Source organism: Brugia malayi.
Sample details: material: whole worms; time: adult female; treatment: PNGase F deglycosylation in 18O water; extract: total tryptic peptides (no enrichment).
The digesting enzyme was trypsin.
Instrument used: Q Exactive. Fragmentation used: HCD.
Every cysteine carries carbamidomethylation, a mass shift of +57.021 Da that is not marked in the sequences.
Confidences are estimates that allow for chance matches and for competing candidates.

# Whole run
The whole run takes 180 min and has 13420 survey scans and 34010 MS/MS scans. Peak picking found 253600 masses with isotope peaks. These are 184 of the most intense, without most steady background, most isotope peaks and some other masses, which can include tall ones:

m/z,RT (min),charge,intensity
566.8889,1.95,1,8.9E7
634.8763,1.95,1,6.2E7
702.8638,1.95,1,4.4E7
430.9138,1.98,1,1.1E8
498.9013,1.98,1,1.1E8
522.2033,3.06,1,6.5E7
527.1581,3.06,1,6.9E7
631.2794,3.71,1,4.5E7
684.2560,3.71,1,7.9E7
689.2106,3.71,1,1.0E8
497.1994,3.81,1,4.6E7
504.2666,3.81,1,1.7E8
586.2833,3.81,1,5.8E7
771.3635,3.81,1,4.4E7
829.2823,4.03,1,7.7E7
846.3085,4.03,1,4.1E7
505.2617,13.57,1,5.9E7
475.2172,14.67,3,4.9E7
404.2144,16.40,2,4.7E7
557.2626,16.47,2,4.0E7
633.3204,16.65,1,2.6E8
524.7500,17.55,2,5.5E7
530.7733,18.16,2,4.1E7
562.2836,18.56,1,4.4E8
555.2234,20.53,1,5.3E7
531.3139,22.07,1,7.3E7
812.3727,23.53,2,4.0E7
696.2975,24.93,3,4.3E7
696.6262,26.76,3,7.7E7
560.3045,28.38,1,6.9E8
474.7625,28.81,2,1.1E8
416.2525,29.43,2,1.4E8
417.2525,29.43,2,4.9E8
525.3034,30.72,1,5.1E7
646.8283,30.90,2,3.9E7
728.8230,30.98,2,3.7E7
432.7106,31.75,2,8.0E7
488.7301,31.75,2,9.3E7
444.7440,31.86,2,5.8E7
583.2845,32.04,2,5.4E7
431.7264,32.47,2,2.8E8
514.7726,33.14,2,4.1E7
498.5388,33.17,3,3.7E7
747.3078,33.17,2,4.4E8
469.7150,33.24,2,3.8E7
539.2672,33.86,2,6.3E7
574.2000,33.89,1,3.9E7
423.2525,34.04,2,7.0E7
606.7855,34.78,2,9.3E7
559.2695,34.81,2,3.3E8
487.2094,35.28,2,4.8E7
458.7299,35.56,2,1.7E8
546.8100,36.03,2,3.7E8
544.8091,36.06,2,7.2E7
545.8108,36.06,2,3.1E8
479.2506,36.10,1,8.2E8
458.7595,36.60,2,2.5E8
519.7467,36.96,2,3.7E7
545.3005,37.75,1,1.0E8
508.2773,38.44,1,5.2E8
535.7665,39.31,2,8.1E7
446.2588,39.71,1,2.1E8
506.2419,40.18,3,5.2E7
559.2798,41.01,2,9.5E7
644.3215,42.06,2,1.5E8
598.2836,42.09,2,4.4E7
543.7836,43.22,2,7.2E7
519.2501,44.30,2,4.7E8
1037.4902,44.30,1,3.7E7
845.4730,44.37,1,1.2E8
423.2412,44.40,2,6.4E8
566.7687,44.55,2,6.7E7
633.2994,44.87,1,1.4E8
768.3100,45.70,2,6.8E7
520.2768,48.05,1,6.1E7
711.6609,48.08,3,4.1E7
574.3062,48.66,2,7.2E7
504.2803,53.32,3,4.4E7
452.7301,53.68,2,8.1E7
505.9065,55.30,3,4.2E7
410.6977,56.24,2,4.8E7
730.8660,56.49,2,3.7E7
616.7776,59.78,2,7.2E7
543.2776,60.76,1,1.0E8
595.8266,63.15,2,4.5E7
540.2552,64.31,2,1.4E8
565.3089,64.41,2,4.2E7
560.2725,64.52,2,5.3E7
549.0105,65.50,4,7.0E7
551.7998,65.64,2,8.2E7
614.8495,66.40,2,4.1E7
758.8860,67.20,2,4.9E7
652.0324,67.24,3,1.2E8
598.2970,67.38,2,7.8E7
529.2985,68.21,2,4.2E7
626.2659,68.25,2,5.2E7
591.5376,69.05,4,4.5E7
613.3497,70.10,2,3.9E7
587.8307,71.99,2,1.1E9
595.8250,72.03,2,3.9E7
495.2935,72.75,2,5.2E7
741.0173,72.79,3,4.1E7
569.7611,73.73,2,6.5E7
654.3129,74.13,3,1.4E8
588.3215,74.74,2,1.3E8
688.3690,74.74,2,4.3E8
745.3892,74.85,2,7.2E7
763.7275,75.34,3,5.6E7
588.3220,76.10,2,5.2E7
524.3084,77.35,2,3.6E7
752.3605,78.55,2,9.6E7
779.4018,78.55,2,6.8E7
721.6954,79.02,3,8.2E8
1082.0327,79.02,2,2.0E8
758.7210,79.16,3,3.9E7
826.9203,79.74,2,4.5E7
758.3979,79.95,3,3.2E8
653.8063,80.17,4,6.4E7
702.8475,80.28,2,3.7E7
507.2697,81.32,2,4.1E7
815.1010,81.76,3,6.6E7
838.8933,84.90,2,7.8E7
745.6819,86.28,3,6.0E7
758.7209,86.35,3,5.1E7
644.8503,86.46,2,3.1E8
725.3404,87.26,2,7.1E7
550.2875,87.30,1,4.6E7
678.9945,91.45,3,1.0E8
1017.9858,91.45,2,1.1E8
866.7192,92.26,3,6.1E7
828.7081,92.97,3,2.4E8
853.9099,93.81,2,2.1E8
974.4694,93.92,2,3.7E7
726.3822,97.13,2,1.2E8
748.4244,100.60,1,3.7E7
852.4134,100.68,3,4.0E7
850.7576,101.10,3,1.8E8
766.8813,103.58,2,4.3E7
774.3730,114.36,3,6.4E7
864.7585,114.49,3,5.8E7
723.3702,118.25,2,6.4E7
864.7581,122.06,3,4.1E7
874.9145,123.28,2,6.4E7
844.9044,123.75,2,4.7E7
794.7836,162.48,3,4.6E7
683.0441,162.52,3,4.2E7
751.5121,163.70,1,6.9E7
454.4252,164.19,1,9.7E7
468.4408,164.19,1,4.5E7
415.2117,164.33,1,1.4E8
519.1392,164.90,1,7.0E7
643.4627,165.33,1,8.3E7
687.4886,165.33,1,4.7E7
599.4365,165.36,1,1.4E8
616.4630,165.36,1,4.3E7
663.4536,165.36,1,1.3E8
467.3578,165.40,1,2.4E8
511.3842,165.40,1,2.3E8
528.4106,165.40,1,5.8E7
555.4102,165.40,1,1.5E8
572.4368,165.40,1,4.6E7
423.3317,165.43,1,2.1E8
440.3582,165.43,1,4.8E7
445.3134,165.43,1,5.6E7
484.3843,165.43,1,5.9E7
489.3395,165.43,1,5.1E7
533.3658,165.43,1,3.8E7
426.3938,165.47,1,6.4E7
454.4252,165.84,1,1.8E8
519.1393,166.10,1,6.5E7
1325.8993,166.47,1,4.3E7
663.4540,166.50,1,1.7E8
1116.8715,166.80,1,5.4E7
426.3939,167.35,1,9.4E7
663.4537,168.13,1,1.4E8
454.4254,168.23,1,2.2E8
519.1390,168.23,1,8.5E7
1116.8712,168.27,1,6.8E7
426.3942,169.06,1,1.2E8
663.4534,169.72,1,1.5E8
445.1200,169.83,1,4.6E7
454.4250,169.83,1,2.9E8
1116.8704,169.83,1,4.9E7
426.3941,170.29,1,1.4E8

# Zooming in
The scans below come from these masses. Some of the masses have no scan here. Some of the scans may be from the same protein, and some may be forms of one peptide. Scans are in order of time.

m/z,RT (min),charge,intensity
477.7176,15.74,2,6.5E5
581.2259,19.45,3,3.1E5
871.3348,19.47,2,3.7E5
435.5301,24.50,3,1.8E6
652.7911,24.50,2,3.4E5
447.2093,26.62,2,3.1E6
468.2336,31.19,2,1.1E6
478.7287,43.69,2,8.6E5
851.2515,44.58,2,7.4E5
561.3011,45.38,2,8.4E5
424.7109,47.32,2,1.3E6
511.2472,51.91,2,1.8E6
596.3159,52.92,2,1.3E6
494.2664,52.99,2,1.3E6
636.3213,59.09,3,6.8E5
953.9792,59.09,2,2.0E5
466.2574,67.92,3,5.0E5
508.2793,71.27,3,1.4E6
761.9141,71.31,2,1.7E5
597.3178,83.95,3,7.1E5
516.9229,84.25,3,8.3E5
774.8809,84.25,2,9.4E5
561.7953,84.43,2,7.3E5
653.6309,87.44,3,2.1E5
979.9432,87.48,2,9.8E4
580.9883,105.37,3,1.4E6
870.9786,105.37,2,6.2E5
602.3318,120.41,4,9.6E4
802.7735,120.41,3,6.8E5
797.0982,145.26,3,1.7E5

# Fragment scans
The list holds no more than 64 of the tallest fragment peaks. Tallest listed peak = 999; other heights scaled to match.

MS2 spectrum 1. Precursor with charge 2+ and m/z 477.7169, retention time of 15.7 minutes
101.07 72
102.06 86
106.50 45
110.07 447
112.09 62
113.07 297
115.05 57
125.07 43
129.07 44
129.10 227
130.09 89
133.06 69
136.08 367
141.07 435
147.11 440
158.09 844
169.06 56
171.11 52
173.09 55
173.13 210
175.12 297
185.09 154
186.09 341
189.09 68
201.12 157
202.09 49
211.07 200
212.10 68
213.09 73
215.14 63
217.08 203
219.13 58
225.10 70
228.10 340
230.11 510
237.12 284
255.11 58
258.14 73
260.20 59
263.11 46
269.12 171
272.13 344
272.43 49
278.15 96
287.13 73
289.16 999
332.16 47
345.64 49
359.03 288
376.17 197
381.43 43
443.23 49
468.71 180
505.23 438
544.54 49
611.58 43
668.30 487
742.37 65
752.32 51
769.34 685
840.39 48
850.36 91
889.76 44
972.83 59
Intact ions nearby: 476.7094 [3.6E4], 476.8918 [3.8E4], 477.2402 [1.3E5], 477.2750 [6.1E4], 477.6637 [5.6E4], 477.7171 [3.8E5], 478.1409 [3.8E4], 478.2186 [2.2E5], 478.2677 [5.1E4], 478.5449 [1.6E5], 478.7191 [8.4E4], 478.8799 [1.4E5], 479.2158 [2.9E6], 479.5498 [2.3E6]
Fragment assignments: 175.12 is y1 +R, 289.16 is y2 +N, 505.23 is y4 +TD, 668.30 is y5 +Y, 769.34 is y6 +T, 840.39 is y7 +A, 186.09 is b2 +NA, 287.13 is b3 +T, 272.13 is y2-NH3, 752.32 is y6-NH3, 376.17 is y6-H2O^2, 169.06 is b2-NH3, 269.12 is b3-H2O, 158.09 is a2, 468.71 is precursor-H2O^2, 173.09 is internal AT, 189.09 is internal TD-CO, 217.08 is internal TD, 112.09 is Imm-R-NH3, 136.08 is Imm-Y
Rank 1: NATYTDNR (confidence 0.99)
Source protein: Bm10378 (bma-exc-4, A0A0J9XYJ1)

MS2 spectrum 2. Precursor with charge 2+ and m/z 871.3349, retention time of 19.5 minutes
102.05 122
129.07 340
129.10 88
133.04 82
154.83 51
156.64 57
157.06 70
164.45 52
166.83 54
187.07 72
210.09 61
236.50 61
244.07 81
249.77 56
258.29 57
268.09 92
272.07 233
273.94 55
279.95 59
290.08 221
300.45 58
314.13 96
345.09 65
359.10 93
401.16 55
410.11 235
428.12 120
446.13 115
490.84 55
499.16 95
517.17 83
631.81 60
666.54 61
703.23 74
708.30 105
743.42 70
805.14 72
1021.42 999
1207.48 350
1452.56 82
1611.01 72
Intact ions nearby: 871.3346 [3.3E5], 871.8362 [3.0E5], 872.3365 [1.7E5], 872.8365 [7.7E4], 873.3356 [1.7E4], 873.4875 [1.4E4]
Fragment assignments: 708.30 is y6, 1021.42 is y9 +PTD, 1207.48 is y11 +GE, 1452.56 is y14 +SSA, 290.08 is b2 +EC, 129.10 is y1-H2O, 272.07 is b2-H2O, 359.10 is b3-H2O, 446.13 is b4-H2O, 517.17 is b5-H2O, 703.23 is b7-H2O, 102.05 is a1, 129.07 is internal AG, 187.07 is internal GE, 314.13 is internal PTD, 401.16 is internal PTDS, 133.04 is Imm-C(cam)
Rank 1: ECSSAGEPTDSCEGQK (confidence 0.90)
Source protein: Bm5878 (Bm5878, A0A0H5S4B8)

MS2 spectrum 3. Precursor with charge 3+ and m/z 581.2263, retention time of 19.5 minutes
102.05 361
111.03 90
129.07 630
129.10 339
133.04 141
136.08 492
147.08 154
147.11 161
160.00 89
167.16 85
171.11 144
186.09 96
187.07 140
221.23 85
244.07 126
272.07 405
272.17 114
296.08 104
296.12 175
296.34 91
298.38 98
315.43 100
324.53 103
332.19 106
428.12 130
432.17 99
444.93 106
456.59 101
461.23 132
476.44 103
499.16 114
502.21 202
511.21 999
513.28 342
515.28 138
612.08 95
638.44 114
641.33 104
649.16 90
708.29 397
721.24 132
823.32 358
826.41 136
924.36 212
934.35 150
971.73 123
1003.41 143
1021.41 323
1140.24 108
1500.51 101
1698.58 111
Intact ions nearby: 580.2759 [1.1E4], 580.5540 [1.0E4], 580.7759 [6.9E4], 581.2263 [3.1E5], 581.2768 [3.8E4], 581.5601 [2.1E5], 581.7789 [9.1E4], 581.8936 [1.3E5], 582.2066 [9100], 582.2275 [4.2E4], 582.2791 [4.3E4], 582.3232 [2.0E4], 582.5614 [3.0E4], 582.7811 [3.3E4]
Fragment assignments: 147.11 is y1 +K, 332.19 is y3 +GQ, 461.23 is y4 +E, 708.29 is y6 +SC, 823.32 is y7 +D, 924.36 is y8 +T, 1021.41 is y9 +P, 511.21 is y9^2, 721.24 is b7, 129.10 is y1-H2O, 1003.41 is y9-H2O, 502.21 is y9-H2O^2, 272.07 is b2-H2O, 102.05 is a1, 129.07 is internal AG, 186.09 is internal GQ, 187.07 is internal GE, 133.04 is Imm-C(cam)
Rank 1: ECSSAGEPTDSCEGQK (confidence 0.90)
Source protein: Bm5878 (Bm5878, A0A0H5S4B8)

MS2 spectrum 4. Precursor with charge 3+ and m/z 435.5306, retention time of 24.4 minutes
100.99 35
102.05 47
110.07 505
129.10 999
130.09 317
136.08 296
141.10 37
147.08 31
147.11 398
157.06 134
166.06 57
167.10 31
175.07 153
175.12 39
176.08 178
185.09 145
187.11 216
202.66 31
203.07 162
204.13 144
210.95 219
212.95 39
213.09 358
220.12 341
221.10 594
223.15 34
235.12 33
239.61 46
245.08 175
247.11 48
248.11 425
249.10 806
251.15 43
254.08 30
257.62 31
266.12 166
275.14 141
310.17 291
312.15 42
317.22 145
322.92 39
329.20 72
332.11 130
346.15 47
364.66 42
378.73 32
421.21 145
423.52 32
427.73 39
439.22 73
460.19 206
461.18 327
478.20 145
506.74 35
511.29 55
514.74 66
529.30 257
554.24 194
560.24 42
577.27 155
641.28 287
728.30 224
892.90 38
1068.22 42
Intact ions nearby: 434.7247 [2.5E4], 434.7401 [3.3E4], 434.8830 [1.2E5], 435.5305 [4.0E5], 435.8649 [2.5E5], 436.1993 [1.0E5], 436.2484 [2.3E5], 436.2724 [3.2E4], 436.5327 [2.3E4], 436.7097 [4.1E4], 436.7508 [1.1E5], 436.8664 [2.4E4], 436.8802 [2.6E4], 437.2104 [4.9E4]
Fragment assignments: 147.11 is y1 +K, 310.17 is y2 +Y, 439.22 is y3 +E, 554.24 is y4 +D, 641.28 is y5 +S, 728.30 is y6 +S, 364.66 is y6^2, 266.12 is b2 +QH, 478.20 is b4 +PD, 239.61 is b4^2, 577.27 is b5 +V, 129.10 is y1-H2O, 130.09 is y1-NH3, 147.08 is y2-NH3^2, 421.21 is y3-H2O, 248.11 is b2-H2O, 249.10 is b2-NH3, 346.15 is b3-NH3, 460.19 is b4-H2O, 461.18 is b4-NH3, 560.24 is b5-NH3, 157.06 is internal SS-H2O, 175.07 is internal SS, 185.09 is internal PD-CO, 187.11 is internal VS, 203.07 is internal SD, 213.09 is internal PD, 235.12 is internal HP, 245.08 is internal DE, 312.15 is internal PDV, 332.11 is internal SDE, 102.05 is Imm-E, 110.07 is Imm-H, 136.08 is Imm-Y
Rank 1: QHPDVSSDEYK (confidence 0.99)
Source protein: Bm5878 (Bm5878, A0A0H5S4B8)

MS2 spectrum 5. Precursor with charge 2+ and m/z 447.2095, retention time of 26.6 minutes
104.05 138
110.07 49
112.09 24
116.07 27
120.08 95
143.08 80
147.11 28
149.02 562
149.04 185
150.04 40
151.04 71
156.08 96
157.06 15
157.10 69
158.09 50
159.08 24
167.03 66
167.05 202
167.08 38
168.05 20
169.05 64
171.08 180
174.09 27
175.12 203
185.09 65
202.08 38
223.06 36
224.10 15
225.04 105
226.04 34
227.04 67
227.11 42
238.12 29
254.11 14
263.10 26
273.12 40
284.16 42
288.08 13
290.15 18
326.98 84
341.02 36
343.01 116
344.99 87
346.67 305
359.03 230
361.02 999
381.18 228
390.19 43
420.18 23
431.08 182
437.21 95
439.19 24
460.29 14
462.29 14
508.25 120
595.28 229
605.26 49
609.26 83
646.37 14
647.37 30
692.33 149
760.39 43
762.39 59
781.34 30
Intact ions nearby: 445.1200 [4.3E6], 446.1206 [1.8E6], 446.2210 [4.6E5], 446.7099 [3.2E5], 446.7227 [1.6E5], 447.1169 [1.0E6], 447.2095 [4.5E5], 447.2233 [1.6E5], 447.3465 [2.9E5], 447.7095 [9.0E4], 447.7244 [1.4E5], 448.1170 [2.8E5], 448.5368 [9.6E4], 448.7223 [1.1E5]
Fragment assignments: 175.12 is y1 +R, 290.15 is y2 +D, 437.21 is y3 +F, 508.25 is y4 +A, 595.28 is y5 +S, 692.33 is y6 +P, 346.67 is y6^2, 390.19 is y7^2 +S, 202.08 is b3 +GGS, 158.09 is y1-NH3, 273.12 is y2-NH3, 420.18 is y3-NH3, 381.18 is y7-H2O^2, 439.19 is b6-H2O, 174.09 is a3, 112.09 is Imm-R-NH3, 120.08 is Imm-F
Rank 1: GGSPSAFDR (confidence 0.99)
Source protein: ATP-dependent 6-phosphofructokinase (bma-pfk-1.1.1, A0A0H5S305)

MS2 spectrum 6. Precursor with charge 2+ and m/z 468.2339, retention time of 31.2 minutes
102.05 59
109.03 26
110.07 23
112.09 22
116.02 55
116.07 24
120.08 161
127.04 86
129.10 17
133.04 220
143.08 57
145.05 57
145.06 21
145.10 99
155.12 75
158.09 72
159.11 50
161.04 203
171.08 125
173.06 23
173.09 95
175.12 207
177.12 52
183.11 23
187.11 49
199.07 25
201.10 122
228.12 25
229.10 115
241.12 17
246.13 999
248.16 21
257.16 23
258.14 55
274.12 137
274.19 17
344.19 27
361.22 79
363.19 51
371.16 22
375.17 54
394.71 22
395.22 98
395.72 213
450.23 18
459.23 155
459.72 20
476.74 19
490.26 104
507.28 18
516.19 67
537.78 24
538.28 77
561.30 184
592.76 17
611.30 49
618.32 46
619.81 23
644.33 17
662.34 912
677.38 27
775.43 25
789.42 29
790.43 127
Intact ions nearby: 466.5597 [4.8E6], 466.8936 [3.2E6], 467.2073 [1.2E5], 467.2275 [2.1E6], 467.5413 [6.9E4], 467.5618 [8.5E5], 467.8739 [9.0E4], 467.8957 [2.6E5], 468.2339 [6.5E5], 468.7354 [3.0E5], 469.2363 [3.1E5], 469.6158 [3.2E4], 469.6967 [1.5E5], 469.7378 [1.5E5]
Fragment assignments: 175.12 is y1 +R, 274.19 is y2 +V, 361.22 is y3 +S, 490.26 is y4 +E, 561.30 is y5 +A, 662.34 is y6 +T, 775.43 is y7 +I, 274.12 is b2 +CI, 375.17 is b3 +T, 158.09 is y1-NH3, 257.16 is y2-NH3, 344.19 is y3-NH3, 644.33 is y6-H2O, 133.04 is a1, 246.13 is a2, 459.23 is precursor-H2O^2, 459.72 is precursor-NH3^2, 145.10 is internal TA-CO, 159.11 is internal SV-CO, 173.09 is internal TA, 187.11 is internal SV, 102.05 is Imm-E, 112.09 is Imm-R-NH3
Rank 1: CITAESVR (confidence 0.99)
Source protein: ATP-dependent 6-phosphofructokinase (bma-pfk-1.1.1, A0A0H5S305)

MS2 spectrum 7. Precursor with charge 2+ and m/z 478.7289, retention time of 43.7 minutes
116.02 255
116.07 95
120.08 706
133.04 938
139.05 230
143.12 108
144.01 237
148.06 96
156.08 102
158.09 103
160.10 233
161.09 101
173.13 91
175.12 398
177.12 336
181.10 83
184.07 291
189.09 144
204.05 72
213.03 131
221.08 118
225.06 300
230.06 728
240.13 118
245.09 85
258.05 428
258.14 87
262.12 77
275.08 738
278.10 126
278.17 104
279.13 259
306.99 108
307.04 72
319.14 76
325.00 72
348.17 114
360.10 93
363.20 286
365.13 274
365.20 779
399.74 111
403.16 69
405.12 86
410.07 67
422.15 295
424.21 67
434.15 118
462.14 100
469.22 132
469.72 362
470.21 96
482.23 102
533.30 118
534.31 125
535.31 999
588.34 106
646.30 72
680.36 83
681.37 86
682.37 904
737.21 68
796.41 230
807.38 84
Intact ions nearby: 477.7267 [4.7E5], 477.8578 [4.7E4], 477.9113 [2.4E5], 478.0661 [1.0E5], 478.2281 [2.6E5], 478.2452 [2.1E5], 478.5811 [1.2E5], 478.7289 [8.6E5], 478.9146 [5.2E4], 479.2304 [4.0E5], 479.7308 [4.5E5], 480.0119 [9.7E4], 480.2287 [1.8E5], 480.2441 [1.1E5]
Fragment assignments: 175.12 is y1 +R, 363.20 is y3 +ST, 533.30 is y5 +GI, 680.36 is y6 +F, 275.08 is b2 +CN, 422.15 is b3 +F, 158.09 is y1-NH3, 258.05 is b2-NH3, 405.12 is b3-NH3, 462.14 is b4-NH3, 133.04 is a1, 240.13 is internal GIS-H2O, 258.14 is internal GIS, 319.14 is internal NFG, 120.08 is Imm-F, 534.31 is y5 M+1, 535.31 is y5 M+2
Rank 1: CNFGISTR with an M+2 precursor (confidence 0.95)
Source protein: Bm5878 (Bm5878, A0A0H5S4B8)

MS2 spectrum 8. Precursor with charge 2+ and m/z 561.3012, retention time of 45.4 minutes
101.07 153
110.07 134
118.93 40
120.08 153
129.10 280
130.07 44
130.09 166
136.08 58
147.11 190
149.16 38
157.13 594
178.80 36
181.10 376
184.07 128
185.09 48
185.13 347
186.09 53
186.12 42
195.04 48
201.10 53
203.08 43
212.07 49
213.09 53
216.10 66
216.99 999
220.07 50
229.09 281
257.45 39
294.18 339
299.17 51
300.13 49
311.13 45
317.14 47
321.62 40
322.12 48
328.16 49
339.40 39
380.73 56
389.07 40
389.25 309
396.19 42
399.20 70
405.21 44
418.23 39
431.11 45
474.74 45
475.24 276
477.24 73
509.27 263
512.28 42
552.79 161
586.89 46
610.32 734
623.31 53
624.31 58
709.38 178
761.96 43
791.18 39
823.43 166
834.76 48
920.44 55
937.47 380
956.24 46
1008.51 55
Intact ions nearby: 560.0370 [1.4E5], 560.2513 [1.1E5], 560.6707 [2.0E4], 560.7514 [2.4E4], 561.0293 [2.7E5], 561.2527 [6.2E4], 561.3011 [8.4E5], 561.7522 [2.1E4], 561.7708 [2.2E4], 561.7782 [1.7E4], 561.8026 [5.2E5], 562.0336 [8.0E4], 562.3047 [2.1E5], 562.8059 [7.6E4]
Fragment assignments: 147.11 is y1 +K, 294.18 is y2 +F, 509.27 is y4 +SQ, 610.32 is y5 +T, 709.38 is y6 +V, 823.43 is y7 +N, 937.47 is y8 +N, 1008.51 is y9 +A, 185.13 is b2 +LA, 299.17 is b3 +N, 512.28 is b5 +NV, 129.10 is y1-H2O, 130.09 is y1-NH3, 405.21 is y3-NH3, 920.44 is y8-NH3, 396.19 is b4-NH3, 157.13 is a2, 552.79 is precursor-NH3^2, 186.09 is internal AN, 201.10 is internal NN-CO, 216.10 is internal SQ, 229.09 is internal NN, 300.13 is internal ANN, 317.14 is internal TSQ, 328.16 is internal NNV, 399.20 is internal ANNV, 101.07 is Imm-Q, 120.08 is Imm-F
Rank 1: LANNVTSQFK (confidence 0.99)
Source protein: Transcription factor BTF3 (bma-icd-1, A0A0J9XWM6)

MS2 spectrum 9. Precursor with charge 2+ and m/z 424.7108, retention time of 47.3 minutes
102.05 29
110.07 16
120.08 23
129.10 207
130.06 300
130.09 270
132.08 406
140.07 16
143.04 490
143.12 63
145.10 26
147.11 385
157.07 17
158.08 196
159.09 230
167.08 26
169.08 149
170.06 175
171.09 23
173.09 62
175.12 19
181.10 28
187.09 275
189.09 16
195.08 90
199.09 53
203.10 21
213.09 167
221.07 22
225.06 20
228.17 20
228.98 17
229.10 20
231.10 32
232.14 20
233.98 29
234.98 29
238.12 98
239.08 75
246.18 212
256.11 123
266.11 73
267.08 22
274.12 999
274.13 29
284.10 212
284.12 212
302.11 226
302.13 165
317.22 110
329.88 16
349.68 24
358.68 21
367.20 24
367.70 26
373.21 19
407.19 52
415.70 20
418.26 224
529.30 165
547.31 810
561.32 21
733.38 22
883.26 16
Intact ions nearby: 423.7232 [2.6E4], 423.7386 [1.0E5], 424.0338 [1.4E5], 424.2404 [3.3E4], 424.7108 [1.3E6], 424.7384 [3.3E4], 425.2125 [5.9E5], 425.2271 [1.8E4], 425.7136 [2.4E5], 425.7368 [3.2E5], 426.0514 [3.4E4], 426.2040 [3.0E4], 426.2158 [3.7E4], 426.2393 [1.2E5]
Fragment assignments: 147.11 is y1 +K, 246.18 is y2 +V, 317.22 is y3 +A, 418.26 is y4 +T, 547.31 is y5 +E, 733.38 is y6 +W, 367.20 is y6^2, 302.11 is b2 +DW, 129.10 is y1-H2O, 130.09 is y1-NH3, 228.17 is y2-H2O, 529.30 is y5-H2O, 358.68 is y6-NH3^2, 284.10 is b2-H2O, 274.12 is a2, 415.70 is precursor-H2O^2, 145.10 is internal TA-CO, 173.09 is internal TA, 203.10 is internal ET-CO, 213.09 is internal ET-H2O, 231.10 is internal ET, 284.12 is internal ETA-H2O, 302.13 is internal ETA, 102.05 is Imm-E, 159.09 is Imm-W
Rank 1: DWETAVK (confidence 0.99)
Source protein: ATP-dependent 6-phosphofructokinase (bma-pfk-1.1.1, A0A0H5S305)

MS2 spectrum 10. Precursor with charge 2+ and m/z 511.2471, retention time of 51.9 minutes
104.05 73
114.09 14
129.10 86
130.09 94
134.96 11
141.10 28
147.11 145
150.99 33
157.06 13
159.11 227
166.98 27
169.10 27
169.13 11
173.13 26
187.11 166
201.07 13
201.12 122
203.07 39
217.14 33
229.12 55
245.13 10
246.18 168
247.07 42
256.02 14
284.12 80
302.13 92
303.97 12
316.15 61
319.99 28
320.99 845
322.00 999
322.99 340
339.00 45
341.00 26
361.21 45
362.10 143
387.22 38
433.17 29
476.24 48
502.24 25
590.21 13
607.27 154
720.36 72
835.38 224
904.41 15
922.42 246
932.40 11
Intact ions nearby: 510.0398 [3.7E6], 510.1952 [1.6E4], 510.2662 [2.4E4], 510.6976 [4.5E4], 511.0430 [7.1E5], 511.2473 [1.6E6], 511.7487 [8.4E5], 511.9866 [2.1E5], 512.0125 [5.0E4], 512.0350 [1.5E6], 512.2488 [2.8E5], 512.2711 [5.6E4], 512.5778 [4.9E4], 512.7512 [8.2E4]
Fragment assignments: 147.11 is y1 +K, 246.18 is y2 +V, 361.21 is y3 +D, 476.24 is y4 +D, 607.27 is y5 +M, 720.36 is y6 +I, 835.38 is y7 +D, 922.42 is y8 +S, 187.11 is b2 +VS, 302.13 is b3 +D, 129.10 is y1-H2O, 130.09 is y1-NH3, 904.41 is y8-H2O, 169.10 is b2-H2O, 284.12 is b3-H2O, 159.11 is a2, 502.24 is precursor-H2O^2, 316.15 is internal SDI, 362.10 is internal MDD, 104.05 is Imm-M
Rank 1: VSDIMDDVK (confidence 0.99)
Source protein: ATP-dependent 6-phosphofructokinase (bma-pfk-1.1.1, A0A0H5S305)

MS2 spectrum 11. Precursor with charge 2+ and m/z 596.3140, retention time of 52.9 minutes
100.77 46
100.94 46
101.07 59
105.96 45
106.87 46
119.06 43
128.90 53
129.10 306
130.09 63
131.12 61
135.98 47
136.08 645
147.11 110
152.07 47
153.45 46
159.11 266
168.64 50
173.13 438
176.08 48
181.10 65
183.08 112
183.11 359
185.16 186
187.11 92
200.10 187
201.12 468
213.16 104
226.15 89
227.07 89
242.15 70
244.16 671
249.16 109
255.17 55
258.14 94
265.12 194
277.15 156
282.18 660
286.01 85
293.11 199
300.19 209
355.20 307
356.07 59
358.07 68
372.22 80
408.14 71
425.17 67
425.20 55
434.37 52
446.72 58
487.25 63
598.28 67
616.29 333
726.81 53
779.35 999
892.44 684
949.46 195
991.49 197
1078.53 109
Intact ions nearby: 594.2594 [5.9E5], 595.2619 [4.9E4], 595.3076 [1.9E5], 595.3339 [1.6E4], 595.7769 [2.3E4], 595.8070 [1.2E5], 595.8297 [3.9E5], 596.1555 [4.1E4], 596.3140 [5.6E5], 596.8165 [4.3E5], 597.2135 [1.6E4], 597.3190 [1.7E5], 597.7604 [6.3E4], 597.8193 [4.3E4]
Fragment assignments: 147.11 is y1 +K, 244.16 is y2 +P, 372.22 is y3 +Q, 487.25 is y4 +D, 616.29 is y5 +E, 779.35 is y6 +Y, 892.44 is y7 +L, 446.72 is y7^2, 1078.53 is y9 +SV, 201.12 is b2 +IS, 300.19 is b3 +V, 129.10 is y1-H2O, 130.09 is y1-NH3, 226.15 is y2-H2O, 355.20 is y3-NH3, 598.28 is y5-H2O, 183.11 is b2-H2O, 282.18 is b3-H2O, 173.13 is a2, 159.11 is internal SV-CO, 185.16 is internal VL-CO, 187.11 is internal SV, 213.16 is internal VL, 249.16 is internal LY-CO, 265.12 is internal YE-CO, 277.15 is internal LY, 293.11 is internal YE, 408.14 is internal YED, 101.07 is Imm-Q, 136.08 is Imm-Y
Rank 1: ISVLYEDQPK (confidence 0.99)
Source protein: Proteasome subunit alpha type (bma-pas-2, A0A0J9XPW0)

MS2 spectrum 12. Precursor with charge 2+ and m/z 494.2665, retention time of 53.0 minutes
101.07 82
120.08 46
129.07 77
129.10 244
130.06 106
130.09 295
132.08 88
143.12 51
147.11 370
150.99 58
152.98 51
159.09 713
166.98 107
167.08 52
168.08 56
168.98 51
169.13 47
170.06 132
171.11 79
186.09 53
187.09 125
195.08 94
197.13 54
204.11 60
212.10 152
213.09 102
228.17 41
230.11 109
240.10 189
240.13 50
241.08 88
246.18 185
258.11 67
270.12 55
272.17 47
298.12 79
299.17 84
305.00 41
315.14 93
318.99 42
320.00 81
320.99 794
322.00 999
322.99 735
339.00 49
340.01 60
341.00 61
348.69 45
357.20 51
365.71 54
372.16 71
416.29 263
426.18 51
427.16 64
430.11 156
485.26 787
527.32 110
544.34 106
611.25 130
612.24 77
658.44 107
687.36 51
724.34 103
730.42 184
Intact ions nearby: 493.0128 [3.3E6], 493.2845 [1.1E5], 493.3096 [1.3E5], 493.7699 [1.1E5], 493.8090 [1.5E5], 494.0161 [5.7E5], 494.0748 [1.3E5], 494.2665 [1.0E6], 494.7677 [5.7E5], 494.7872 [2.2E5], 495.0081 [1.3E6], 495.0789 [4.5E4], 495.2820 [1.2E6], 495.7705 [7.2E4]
Fragment assignments: 147.11 is y1 +K, 246.18 is y2 +V, 416.29 is y4 +GL, 544.34 is y5 +Q, 730.42 is y6 +W, 365.71 is y6^2, 258.11 is b2 +QE, 129.10 is y1-H2O, 130.09 is y1-NH3, 228.17 is y2-H2O, 527.32 is y5-NH3, 357.20 is y6-NH3^2, 240.10 is b2-H2O, 241.08 is b2-NH3, 426.18 is b3-H2O, 427.16 is b3-NH3, 611.25 is b5-H2O, 612.24 is b5-NH3, 724.34 is b6-H2O, 101.07 is a1, 230.11 is a2, 485.26 is precursor-H2O^2, 143.12 is internal GL-CO, 171.11 is internal GL, 186.09 is internal QG, 299.17 is internal QGL, 315.14 is internal WQ, 372.16 is internal WQG, 159.09 is Imm-W
Rank 1: QEWQGLVK (confidence 0.99)
Source protein: ATP-dependent 6-phosphofructokinase (bma-pfk-1.1.1, A0A0H5S305)

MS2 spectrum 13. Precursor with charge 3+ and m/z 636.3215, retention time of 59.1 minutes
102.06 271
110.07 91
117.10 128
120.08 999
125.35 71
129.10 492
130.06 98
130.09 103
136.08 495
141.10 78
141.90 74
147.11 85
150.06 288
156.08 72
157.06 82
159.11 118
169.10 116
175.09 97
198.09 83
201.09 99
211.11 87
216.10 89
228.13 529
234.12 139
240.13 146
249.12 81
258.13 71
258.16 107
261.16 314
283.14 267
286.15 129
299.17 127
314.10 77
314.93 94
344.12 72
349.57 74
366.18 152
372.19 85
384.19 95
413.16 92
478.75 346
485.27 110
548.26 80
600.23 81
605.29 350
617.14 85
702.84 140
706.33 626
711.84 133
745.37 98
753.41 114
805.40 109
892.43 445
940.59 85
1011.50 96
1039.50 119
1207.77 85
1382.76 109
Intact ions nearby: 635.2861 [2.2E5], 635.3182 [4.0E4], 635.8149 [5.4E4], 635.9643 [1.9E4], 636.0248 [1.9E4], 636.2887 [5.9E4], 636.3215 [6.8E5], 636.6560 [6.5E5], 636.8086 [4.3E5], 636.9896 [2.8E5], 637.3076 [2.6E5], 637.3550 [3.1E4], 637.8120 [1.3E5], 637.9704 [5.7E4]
Fragment assignments: 147.11 is y1 +K, 261.16 is y2 +N, 548.26 is y5 +SAE, 605.29 is y6 +G, 706.33 is y7 +T, 805.40 is y8 +V, 892.43 is y9 +S, 1039.50 is y10 +F, 711.84 is y14^2, 228.13 is b2 +VQ, 299.17 is b3 +A, 485.27 is b5 +SV, 129.10 is y1-H2O, 130.09 is y1-NH3, 372.19 is y3-H2O, 702.84 is y14-H2O^2, 211.11 is b2-NH3, 141.10 is internal PA-CO, 169.10 is internal PA, 198.09 is internal NT-H2O, 201.09 is internal AE, 216.10 is internal NT, 249.12 is internal TF, 283.14 is internal PAN, 384.19 is internal PANT, 102.06 is Imm-E, 120.08 is Imm-F
Rank 1: VQASVPANTFSVTGSAENK (confidence 0.99)
Source protein: Transcription factor BTF3 (bma-icd-1, A0A0J9XWM6)

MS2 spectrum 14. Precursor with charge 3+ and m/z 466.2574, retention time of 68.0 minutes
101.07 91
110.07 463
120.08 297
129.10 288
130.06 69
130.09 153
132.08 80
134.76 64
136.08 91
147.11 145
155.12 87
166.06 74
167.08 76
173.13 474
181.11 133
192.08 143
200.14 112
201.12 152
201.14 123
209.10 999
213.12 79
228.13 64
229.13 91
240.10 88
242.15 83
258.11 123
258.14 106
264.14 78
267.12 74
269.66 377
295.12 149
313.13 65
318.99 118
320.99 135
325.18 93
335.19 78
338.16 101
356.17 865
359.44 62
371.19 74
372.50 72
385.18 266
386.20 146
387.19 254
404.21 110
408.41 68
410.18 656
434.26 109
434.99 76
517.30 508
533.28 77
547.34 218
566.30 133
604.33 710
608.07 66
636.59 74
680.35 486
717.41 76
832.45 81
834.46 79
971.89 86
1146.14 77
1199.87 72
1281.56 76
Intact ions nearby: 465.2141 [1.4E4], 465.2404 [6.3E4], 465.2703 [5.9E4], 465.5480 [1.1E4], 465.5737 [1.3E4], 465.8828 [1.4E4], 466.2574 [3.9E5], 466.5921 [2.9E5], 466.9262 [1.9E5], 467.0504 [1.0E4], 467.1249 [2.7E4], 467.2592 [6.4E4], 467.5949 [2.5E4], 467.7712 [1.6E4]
Fragment assignments: 147.11 is y1 +K, 404.21 is y3 +QE, 517.30 is y4 +L, 604.33 is y5 +S, 717.41 is y6 +I, 209.10 is b2 +AH, 356.17 is b3 +F, 566.30 is b5 +PI, 680.35 is b6 +N, 129.10 is y1-H2O, 130.09 is y1-NH3, 258.14 is y2-H2O, 386.20 is y3-H2O, 387.19 is y3-NH3, 338.16 is b3-H2O, 181.11 is a2, 173.13 is internal IS-CO, 200.14 is internal IN-CO, 201.12 is internal IS, 228.13 is internal IN, 240.10 is internal QE-H2O, 242.15 is internal LQ, 258.11 is internal QE, 325.18 is internal PIN, 371.19 is internal LQE, 101.07 is Imm-Q, 110.07 is Imm-H, 120.08 is Imm-F
Rank 1: AHFPINISLQEK (confidence 0.99)
Source protein: Large ribosomal subunit protein uL6 (Bma-rpl-9, A0A1U7F457)

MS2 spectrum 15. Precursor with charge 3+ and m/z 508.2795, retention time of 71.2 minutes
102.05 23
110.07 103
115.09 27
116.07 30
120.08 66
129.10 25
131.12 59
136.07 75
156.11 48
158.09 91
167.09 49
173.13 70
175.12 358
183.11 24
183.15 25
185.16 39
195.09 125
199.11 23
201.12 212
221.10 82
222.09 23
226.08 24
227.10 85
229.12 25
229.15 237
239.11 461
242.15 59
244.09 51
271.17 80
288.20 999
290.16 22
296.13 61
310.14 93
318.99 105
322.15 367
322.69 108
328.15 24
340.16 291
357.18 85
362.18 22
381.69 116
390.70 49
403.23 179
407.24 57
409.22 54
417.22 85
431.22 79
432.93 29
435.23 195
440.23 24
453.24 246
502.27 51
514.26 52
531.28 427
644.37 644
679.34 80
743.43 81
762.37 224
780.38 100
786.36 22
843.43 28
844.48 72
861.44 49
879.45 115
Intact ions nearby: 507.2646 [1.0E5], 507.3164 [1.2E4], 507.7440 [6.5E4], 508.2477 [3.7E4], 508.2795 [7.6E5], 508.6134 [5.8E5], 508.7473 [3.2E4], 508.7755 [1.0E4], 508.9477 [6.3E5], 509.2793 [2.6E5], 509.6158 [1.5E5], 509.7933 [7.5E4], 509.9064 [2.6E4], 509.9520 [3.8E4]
Fragment assignments: 175.12 is y1 +R, 288.20 is y2 +I, 403.23 is y3 +D, 531.28 is y4 +Q, 644.37 is y5 +L, 322.69 is y5^2, 743.43 is y6 +V, 844.48 is y7 +T, 239.11 is b2 +TH, 340.16 is b3 +T, 453.24 is b4 +I, 679.34 is b6 +PE, 780.38 is b7 +T, 390.70 is b7^2, 879.45 is b8 +V, 440.23 is b8^2, 158.09 is y1-NH3, 271.17 is y2-NH3, 514.26 is y4-NH3, 221.10 is b2-H2O, 322.15 is b3-H2O, 435.23 is b4-H2O, 762.37 is b7-H2O, 381.69 is b7-H2O^2, 861.44 is b8-H2O, 431.22 is b8-H2O^2, 502.27 is precursor-H2O^3, 173.13 is internal TV-CO, 183.11 is internal TV-H2O, 199.11 is internal PE-CO, 201.12 is internal TV, 227.10 is internal PE, 229.12 is internal DI, 242.15 is internal LQ, 244.09 is internal QD, 310.14 is internal PET-H2O, 328.15 is internal PET, 357.18 is internal LQD, 102.05 is Imm-E, 110.07 is Imm-H
Rank 1: THTIPETVLQDIR (confidence 0.99)
Source protein: Bm10378 (bma-exc-4, A0A0J9XYJ1)

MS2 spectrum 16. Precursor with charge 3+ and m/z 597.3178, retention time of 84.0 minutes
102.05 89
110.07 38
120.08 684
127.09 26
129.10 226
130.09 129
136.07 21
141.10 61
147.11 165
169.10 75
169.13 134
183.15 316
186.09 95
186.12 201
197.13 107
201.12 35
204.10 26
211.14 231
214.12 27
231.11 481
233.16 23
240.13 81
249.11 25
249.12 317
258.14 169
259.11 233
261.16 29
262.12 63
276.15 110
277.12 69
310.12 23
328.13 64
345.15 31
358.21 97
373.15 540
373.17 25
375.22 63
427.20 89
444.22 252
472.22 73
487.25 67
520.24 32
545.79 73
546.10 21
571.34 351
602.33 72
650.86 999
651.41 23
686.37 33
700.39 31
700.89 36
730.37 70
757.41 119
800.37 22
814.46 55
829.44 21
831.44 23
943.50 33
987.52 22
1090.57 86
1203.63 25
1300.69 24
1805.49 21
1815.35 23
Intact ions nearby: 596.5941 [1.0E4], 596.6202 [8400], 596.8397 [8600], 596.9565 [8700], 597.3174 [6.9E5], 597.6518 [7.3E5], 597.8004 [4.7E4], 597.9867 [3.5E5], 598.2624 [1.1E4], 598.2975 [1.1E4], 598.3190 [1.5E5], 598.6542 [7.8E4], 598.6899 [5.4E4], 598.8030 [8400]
Fragment assignments: 147.11 is y1 +K, 276.15 is y2 +E, 375.22 is y3 +V, 571.34 is y5 +PV, 686.37 is y6 +D, 814.46 is y7 +K, 943.50 is y8 +E, 1090.57 is y9 +F, 545.79 is y9^2, 602.33 is y10^2 +L, 1300.69 is y11 +P, 650.86 is y11^2, 700.39 is y12^2 +V, 757.41 is y13^2 +N, 277.12 is b2 +EF, 129.10 is y1-H2O, 130.09 is y1-NH3, 258.14 is y2-H2O, 259.11 is b2-H2O, 373.15 is b3-H2O, 472.22 is b4-H2O, 102.05 is a1, 249.12 is a2, 169.13 is internal VP-CO, 183.15 is internal PL-CO, 186.12 is internal NV-CO, 197.13 is internal VP, 211.14 is internal PL, 214.12 is internal NV, 233.16 is internal LF-CO, 261.16 is internal LF, 262.12 is internal FN, 358.21 is internal PLF, 373.17 is internal EKD, 487.25 is internal PLFE, 520.24 is internal FEKD, 730.37 is internal PLFEKD, 120.08 is Imm-F, 700.89 is y12^2 M+1
Rank 1: EFNVPLFEKDPVVEK (confidence 0.99)
Source protein: Bm10378 (bma-exc-4, A0A0J9XYJ1)

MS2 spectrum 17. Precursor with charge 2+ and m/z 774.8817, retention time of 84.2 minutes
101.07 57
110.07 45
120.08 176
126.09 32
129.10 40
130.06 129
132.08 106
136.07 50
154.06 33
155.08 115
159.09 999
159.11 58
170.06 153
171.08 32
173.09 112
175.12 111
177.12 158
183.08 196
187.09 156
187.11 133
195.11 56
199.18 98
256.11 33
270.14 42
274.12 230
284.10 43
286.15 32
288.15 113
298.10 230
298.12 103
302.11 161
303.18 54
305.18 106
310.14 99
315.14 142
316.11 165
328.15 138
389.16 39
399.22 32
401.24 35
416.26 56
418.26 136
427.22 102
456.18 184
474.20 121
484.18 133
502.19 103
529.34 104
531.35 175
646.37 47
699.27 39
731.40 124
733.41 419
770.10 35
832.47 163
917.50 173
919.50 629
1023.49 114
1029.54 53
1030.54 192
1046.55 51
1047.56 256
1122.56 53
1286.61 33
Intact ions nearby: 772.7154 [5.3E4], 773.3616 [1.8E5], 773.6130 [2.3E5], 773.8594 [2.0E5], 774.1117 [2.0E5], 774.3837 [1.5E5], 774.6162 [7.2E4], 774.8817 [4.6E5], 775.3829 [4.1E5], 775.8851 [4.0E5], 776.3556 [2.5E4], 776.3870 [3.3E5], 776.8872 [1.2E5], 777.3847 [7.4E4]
Fragment assignments: 175.12 is y1 +R, 303.18 is y2 +Q, 416.26 is y3 +I, 529.34 is y4 +I, 731.40 is y6 +SD, 917.50 is y8 +SV, 316.11 is b3 +EAD, 502.19 is b4 +W, 286.15 is y2-NH3, 183.08 is b2-H2O, 298.10 is b3-H2O, 484.18 is b4-H2O, 699.27 is b6-H2O, 173.09 is a2, 474.20 is a4, 389.16 is internal SVSD, 101.07 is Imm-Q, 159.09 is Imm-W
Rank 1: EADWQSVSDIIQR with an M+2 precursor (confidence 0.99)
Source protein: ATP-dependent 6-phosphofructokinase (bma-pfk-1.1.1, A0A0H5S305)

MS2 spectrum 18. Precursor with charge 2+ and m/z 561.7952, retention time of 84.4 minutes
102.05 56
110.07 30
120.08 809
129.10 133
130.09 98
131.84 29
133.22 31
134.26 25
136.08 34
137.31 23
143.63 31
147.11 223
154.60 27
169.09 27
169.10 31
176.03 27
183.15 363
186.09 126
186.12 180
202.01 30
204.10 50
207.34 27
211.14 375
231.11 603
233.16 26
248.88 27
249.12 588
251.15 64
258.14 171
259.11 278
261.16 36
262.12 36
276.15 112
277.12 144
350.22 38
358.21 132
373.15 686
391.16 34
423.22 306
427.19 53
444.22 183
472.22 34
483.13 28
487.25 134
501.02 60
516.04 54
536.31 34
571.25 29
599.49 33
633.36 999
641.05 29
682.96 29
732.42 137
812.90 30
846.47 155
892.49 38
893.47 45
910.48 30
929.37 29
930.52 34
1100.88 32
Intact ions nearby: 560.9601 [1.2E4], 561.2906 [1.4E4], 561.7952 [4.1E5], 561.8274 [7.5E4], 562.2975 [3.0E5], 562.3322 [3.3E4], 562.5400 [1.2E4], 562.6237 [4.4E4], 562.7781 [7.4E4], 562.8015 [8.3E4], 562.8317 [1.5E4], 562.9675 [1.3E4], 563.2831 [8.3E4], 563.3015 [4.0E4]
Against scan 16, this peptide measures about 667.36 Da lighter. Recurring here: scan 16's b2, y1 and y2. Moved by the same mass: scan 16's y9 to 423.22 (y3 here).
Fragment assignments: 147.11 is y1 +K, 276.15 is y2 +E, 423.22 is y3 +F, 536.31 is y4 +L, 633.36 is y5 +P, 732.42 is y6 +V, 846.47 is y7 +N, 277.12 is b2 +EF, 391.16 is b3 +N, 129.10 is y1-H2O, 130.09 is y1-NH3, 258.14 is y2-H2O, 259.11 is b2-H2O, 373.15 is b3-H2O, 472.22 is b4-H2O, 102.05 is a1, 249.12 is a2, 183.15 is internal PL-CO, 211.14 is internal PL, 233.16 is internal LF-CO, 261.16 is internal LF, 262.12 is internal FN, 358.21 is internal PLF, 487.25 is internal PLFE, 120.08 is Imm-F
Rank 1: EFNVPLFEK (confidence 0.99)
Source protein: Bm10378 (bma-exc-4, A0A0J9XYJ1)

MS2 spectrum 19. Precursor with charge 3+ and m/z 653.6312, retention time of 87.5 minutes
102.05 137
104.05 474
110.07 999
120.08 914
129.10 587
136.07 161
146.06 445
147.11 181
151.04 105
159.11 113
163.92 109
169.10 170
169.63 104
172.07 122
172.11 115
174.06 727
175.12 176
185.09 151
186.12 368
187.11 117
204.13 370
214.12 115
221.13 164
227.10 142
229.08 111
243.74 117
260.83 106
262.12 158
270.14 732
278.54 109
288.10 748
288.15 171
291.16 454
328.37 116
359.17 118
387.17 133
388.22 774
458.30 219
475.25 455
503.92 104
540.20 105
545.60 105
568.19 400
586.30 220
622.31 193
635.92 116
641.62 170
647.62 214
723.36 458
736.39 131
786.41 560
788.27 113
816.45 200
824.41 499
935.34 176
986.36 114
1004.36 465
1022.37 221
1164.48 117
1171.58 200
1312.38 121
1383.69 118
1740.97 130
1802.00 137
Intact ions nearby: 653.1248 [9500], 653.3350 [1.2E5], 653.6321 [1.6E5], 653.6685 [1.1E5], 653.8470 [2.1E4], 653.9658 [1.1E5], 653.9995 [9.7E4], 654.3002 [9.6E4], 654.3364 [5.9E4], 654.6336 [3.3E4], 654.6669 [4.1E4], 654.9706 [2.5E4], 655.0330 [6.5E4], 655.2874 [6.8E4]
Fragment assignments: 147.11 is y1 +K, 204.13 is y2 +G, 291.16 is y3 +S, 388.22 is y4 +P, 475.25 is y5 +S, 622.31 is y6 +F, 723.36 is y7 +T, 824.41 is y8 +T, 1171.58 is y11 +FSL, 586.30 is y11^2, 229.08 is b2 +[Acetyl]-GE, 568.19 is b5 +SDH, 788.27 is b7 +YG, 935.34 is b8 +F, 1022.37 is b9 +S, 129.10 is y1-H2O, 186.12 is y2-H2O, 187.11 is y2-NH3, 1004.36 is b9-H2O, 540.20 is a5, 647.62 is precursor-H2O^3, 185.09 is internal SP, 102.05 is Imm-E, 110.07 is Imm-H, 120.08 is Imm-F, 136.07 is Imm-Y
Rank 1: [Acetyl]-GESDHYGFSLTTFSPSGK (confidence 0.99)
Source protein: Proteasome subunit alpha type (bma-pas-2, A0A0J9XPW0)

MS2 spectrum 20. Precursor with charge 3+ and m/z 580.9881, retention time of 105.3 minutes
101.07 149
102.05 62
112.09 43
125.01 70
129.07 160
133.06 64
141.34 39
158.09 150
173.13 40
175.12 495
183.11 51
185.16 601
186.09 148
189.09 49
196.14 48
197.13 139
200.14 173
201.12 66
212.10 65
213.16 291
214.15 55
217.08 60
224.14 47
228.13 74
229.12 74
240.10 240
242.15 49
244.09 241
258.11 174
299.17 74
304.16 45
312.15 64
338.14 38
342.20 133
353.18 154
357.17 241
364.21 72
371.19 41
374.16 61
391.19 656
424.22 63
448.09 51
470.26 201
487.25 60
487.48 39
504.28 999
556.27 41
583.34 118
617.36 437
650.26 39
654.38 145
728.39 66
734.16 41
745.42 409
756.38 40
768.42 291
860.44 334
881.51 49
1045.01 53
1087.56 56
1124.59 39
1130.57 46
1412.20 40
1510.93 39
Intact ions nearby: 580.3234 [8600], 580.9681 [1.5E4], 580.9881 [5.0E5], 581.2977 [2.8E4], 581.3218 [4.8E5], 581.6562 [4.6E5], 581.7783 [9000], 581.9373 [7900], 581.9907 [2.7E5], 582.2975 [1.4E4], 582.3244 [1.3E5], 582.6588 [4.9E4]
Fragment assignments: 175.12 is y1 +R, 304.16 is y2 +E, 391.19 is y3 +S, 504.28 is y4 +L, 617.36 is y5 +L, 745.42 is y6 +Q, 860.44 is y7 +D, 1087.56 is y9 +NI, 213.16 is b2 +LV, 342.20 is b3 +E, 470.26 is b4 +Q, 583.34 is b5 +L, 654.38 is b6 +A, 768.42 is b7 +N, 881.51 is b8 +I, 1124.59 is b10 +DQ, 158.09 is y1-NH3, 374.16 is y3-NH3, 487.25 is y4-NH3, 728.39 is y6-NH3, 364.21 is y6-H2O^2, 756.38 is y13-NH3^2, 185.16 is a2, 173.13 is internal LS-CO, 183.11 is internal LS-H2O, 186.09 is internal AN, 189.09 is internal SE-CO, 200.14 is internal NI-CO, 201.12 is internal LS, 214.15 is internal QL-CO, 217.08 is internal SE, 228.13 is internal NI, 229.12 is internal VE, 240.10 is internal EQ-H2O, 242.15 is internal QL, 244.09 is internal DQ, 258.11 is internal EQ, 299.17 is internal LAN, 353.18 is internal EQL-H2O, 357.17 is internal VEQ, 371.19 is internal EQL, 101.07 is Imm-Q, 102.05 is Imm-E, 112.09 is Imm-R-NH3
Rank 1: LVEQLANIDQLLSER (confidence 0.99)
Source protein: Bm10378 (bma-exc-4, A0A0J9XYJ1)

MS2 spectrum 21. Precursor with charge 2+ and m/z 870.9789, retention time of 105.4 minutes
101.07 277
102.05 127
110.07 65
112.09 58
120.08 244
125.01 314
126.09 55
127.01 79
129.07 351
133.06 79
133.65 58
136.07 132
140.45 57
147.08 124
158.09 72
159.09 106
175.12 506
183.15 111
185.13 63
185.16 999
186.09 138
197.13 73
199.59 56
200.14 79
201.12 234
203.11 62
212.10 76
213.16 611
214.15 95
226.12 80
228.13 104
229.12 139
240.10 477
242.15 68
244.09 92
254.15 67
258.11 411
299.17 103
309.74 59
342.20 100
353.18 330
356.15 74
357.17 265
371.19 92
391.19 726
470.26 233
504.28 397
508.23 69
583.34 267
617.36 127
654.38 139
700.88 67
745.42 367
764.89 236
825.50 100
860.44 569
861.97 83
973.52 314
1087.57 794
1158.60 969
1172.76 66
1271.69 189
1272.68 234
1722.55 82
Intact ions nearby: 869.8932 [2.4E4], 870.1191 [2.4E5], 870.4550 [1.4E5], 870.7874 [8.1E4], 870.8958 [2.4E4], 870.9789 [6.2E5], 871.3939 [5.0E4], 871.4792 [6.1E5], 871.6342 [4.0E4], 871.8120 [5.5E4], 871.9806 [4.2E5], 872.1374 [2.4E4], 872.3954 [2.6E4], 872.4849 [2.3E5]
The same neutral mass as scan 20, at another charge and at about the same time. The peaks in common include scan 20's b6, y1, y3, y4, y5, y6, y7 and y9.
Fragment assignments: 175.12 is y1 +R, 391.19 is y3 +SE, 504.28 is y4 +L, 617.36 is y5 +L, 745.42 is y6 +Q, 860.44 is y7 +D, 973.52 is y8 +I, 1087.57 is y9 +N, 1158.60 is y10 +A, 1271.69 is y11 +L, 764.89 is y13^2 +EQ, 213.16 is b2 +LV, 342.20 is b3 +E, 470.26 is b4 +Q, 583.34 is b5 +L, 654.38 is b6 +A, 158.09 is y1-NH3, 185.16 is a2, 861.97 is precursor-H2O^2, 185.13 is internal LA, 186.09 is internal AN, 200.14 is internal NI-CO, 201.12 is internal LS, 214.15 is internal QL-CO, 228.13 is internal NI, 229.12 is internal VE, 240.10 is internal EQ-H2O, 242.15 is internal QL, 244.09 is internal DQ, 258.11 is internal EQ, 299.17 is internal LAN, 353.18 is internal EQL-H2O, 357.17 is internal VEQ, 371.19 is internal EQL, 101.07 is Imm-Q, 102.05 is Imm-E, 112.09 is Imm-R-NH3
Rank 1: LVEQLANIDQLLSER (confidence 0.99)
Source protein: Bm10378 (bma-exc-4, A0A0J9XYJ1)

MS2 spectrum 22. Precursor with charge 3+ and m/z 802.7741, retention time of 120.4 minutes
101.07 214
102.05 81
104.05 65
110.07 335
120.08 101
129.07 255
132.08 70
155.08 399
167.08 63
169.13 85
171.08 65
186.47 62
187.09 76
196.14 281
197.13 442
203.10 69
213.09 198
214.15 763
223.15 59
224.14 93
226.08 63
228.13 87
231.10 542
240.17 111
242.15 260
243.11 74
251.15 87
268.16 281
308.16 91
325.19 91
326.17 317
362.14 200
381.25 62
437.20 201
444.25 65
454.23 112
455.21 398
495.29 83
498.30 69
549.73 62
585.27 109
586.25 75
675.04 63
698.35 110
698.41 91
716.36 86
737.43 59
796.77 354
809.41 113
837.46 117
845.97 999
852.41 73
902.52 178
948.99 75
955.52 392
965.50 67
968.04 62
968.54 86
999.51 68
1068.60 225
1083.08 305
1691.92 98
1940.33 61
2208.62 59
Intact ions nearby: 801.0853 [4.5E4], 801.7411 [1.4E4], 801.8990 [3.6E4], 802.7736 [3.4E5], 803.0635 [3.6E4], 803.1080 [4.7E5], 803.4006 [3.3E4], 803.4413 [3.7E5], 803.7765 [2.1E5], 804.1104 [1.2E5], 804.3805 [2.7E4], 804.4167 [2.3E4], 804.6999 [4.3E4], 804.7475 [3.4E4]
Fragment assignments: 498.30 is y4, 698.41 is y6 +SL, 955.52 is y9 +GAE, 1068.60 is y10 +L, 845.97 is y16^2, 902.52 is y17^2 +L, 968.04 is y18^2 +M, 1083.08 is y20^2 +TE, 242.15 is b2 +QI, 716.36 is b6, 837.46 is y16-NH3^2, 224.14 is b2-H2O, 325.19 is b3-H2O, 326.17 is b3-NH3, 454.23 is b4-H2O, 455.21 is b4-NH3, 585.27 is b5-H2O, 586.25 is b5-NH3, 698.35 is b6-H2O, 852.41 is b8-H2O, 965.50 is b9-H2O, 101.07 is a1, 214.15 is a2, 796.77 is precursor-H2O^3, 129.07 is internal GA, 155.08 is internal PG, 203.10 is internal TE-CO, 213.09 is internal TE-H2O, 223.15 is internal HL-CO, 228.13 is internal LN, 231.10 is internal TE, 243.11 is internal NQ, 251.15 is internal HL, 268.16 is internal LPG, 362.14 is internal TEM, 381.25 is internal LPGI, 495.29 is internal PGILN, 102.05 is Imm-E, 104.05 is Imm-M, 110.07 is Imm-H, 968.54 is y18^2 M+1
Rank 1: QITEMLPGILNQLGAESLTHLK (confidence 0.90)
Source protein: Transcription factor BTF3 (bma-icd-1, A0A0J9XWM6)

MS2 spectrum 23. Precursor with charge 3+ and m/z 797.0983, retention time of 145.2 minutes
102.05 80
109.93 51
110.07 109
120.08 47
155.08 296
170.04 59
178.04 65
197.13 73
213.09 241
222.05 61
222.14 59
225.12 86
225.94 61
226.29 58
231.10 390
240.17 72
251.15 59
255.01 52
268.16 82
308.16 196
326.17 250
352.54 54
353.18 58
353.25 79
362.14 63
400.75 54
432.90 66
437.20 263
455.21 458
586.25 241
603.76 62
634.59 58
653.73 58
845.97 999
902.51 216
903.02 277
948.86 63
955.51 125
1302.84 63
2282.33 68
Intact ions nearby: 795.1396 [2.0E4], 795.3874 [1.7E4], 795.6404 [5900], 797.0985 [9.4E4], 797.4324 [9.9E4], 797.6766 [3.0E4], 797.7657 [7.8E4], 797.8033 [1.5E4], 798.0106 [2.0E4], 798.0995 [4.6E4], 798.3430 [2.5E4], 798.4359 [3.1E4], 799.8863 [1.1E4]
Compared with scan 22, this peptide measures about 17.03 Da lighter. The peaks in common include scan 22's y9, y16^2 and y17^2. Moved by the same mass: that scan's b2 to 225.12.
Fragment assignments: 955.51 is y9, 845.97 is y16^2, 902.51 is y17^2 +L, 225.12 is b2 +[Gln->pyro-Glu]-QI, 326.17 is b3 +T, 455.21 is b4 +E, 586.25 is b5 +M, 308.16 is b3-H2O, 437.20 is b4-H2O, 197.13 is a2, 155.08 is internal PG, 213.09 is internal TE-H2O, 231.10 is internal TE, 251.15 is internal HL, 268.16 is internal LPG, 362.14 is internal TEM, 102.05 is Imm-E, 110.07 is Imm-H, 903.02 is y17^2 M+1
Rank 1: [Gln->pyro-Glu]-QITEMLPGILNQLGAESLTHLK (confidence 0.90)
Source protein: Transcription factor BTF3 (bma-icd-1, A0A0J9XWM6)

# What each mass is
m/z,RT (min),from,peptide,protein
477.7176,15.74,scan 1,NATYTDNR,bma-exc-4
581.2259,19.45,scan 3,ECSSAGEPTDSCEGQK,Bm5878 (A0A0H5S4B8)
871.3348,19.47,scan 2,ECSSAGEPTDSCEGQK,Bm5878 (A0A0H5S4B8)
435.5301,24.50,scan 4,QHPDVSSDEYK,Bm5878 (A0A0H5S4B8)
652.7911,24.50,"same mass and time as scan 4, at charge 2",QHPDVSSDEYK,Bm5878 (A0A0H5S4B8)
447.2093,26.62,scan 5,GGSPSAFDR,bma-pfk-1.1.1
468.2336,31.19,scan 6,CITAESVR,bma-pfk-1.1.1
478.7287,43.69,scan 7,CNFGISTR with an M+2 precursor,Bm5878 (A0A0H5S4B8)
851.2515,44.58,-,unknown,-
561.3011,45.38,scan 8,LANNVTSQFK,bma-icd-1
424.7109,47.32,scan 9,DWETAVK,bma-pfk-1.1.1
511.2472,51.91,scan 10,VSDIMDDVK,bma-pfk-1.1.1
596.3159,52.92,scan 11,ISVLYEDQPK,bma-pas-2
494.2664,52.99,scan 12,QEWQGLVK,bma-pfk-1.1.1
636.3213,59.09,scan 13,VQASVPANTFSVTGSAENK,bma-icd-1
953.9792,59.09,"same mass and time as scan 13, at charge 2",VQASVPANTFSVTGSAENK,bma-icd-1
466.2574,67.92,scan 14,AHFPINISLQEK,Bma-rpl-9
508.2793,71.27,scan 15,THTIPETVLQDIR,bma-exc-4
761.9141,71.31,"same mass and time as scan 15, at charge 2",THTIPETVLQDIR,bma-exc-4
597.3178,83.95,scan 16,EFNVPLFEKDPVVEK,bma-exc-4
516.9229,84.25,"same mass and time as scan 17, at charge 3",EADWQSVSDIIQR with an M+2 precursor,bma-pfk-1.1.1
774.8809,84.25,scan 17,EADWQSVSDIIQR with an M+2 precursor,bma-pfk-1.1.1
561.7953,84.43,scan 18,EFNVPLFEK,bma-exc-4
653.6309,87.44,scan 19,[Acetyl]-GESDHYGFSLTTFSPSGK,bma-pas-2
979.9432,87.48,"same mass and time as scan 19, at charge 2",[Acetyl]-GESDHYGFSLTTFSPSGK,bma-pas-2
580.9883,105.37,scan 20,LVEQLANIDQLLSER,bma-exc-4
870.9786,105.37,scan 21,LVEQLANIDQLLSER,bma-exc-4
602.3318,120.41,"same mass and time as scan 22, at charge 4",QITEMLPGILNQLGAESLTHLK,bma-icd-1
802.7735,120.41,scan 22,QITEMLPGILNQLGAESLTHLK,bma-icd-1
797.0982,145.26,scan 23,[Gln->pyro-Glu]-QITEMLPGILNQLGAESLTHLK,bma-icd-1

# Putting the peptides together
- Scans 1, 15, 16, 18, 20 and 21: 5 peptides of Bm10378 (bma-exc-4, A0A0J9XYJ1). These scans cover residues 90-97, 109-123, 168-182 and 272-284 of its 291 residues.
- Scans 2, 3, 4 and 7: 3 peptides of Bm5878 (Bm5878, A0A0H5S4B8). These scans cover residues 257-267, 634-641 and 739-754 of its 1066 residues.
- Scans 5, 6, 9, 10, 12 and 17: 6 peptides of ATP-dependent 6-phosphofructokinase (bma-pfk-1.1.1, A0A0H5S305). These scans cover residues 134-146, 197-204, 340-347, 369-377, 433-439 and 671-679 of its 845 residues.
- Scans 8, 13, 22 and 23: 3 peptides of Transcription factor BTF3 (bma-icd-1, A0A0J9XWM6). These scans cover residues 77-117 and 119-128 of its 180 residues.
- Scans 11 and 19: 2 peptides of Proteasome subunit alpha type (bma-pas-2, A0A0J9XPW0). These scans cover residues 2-19 and 53-62 of its 235 residues.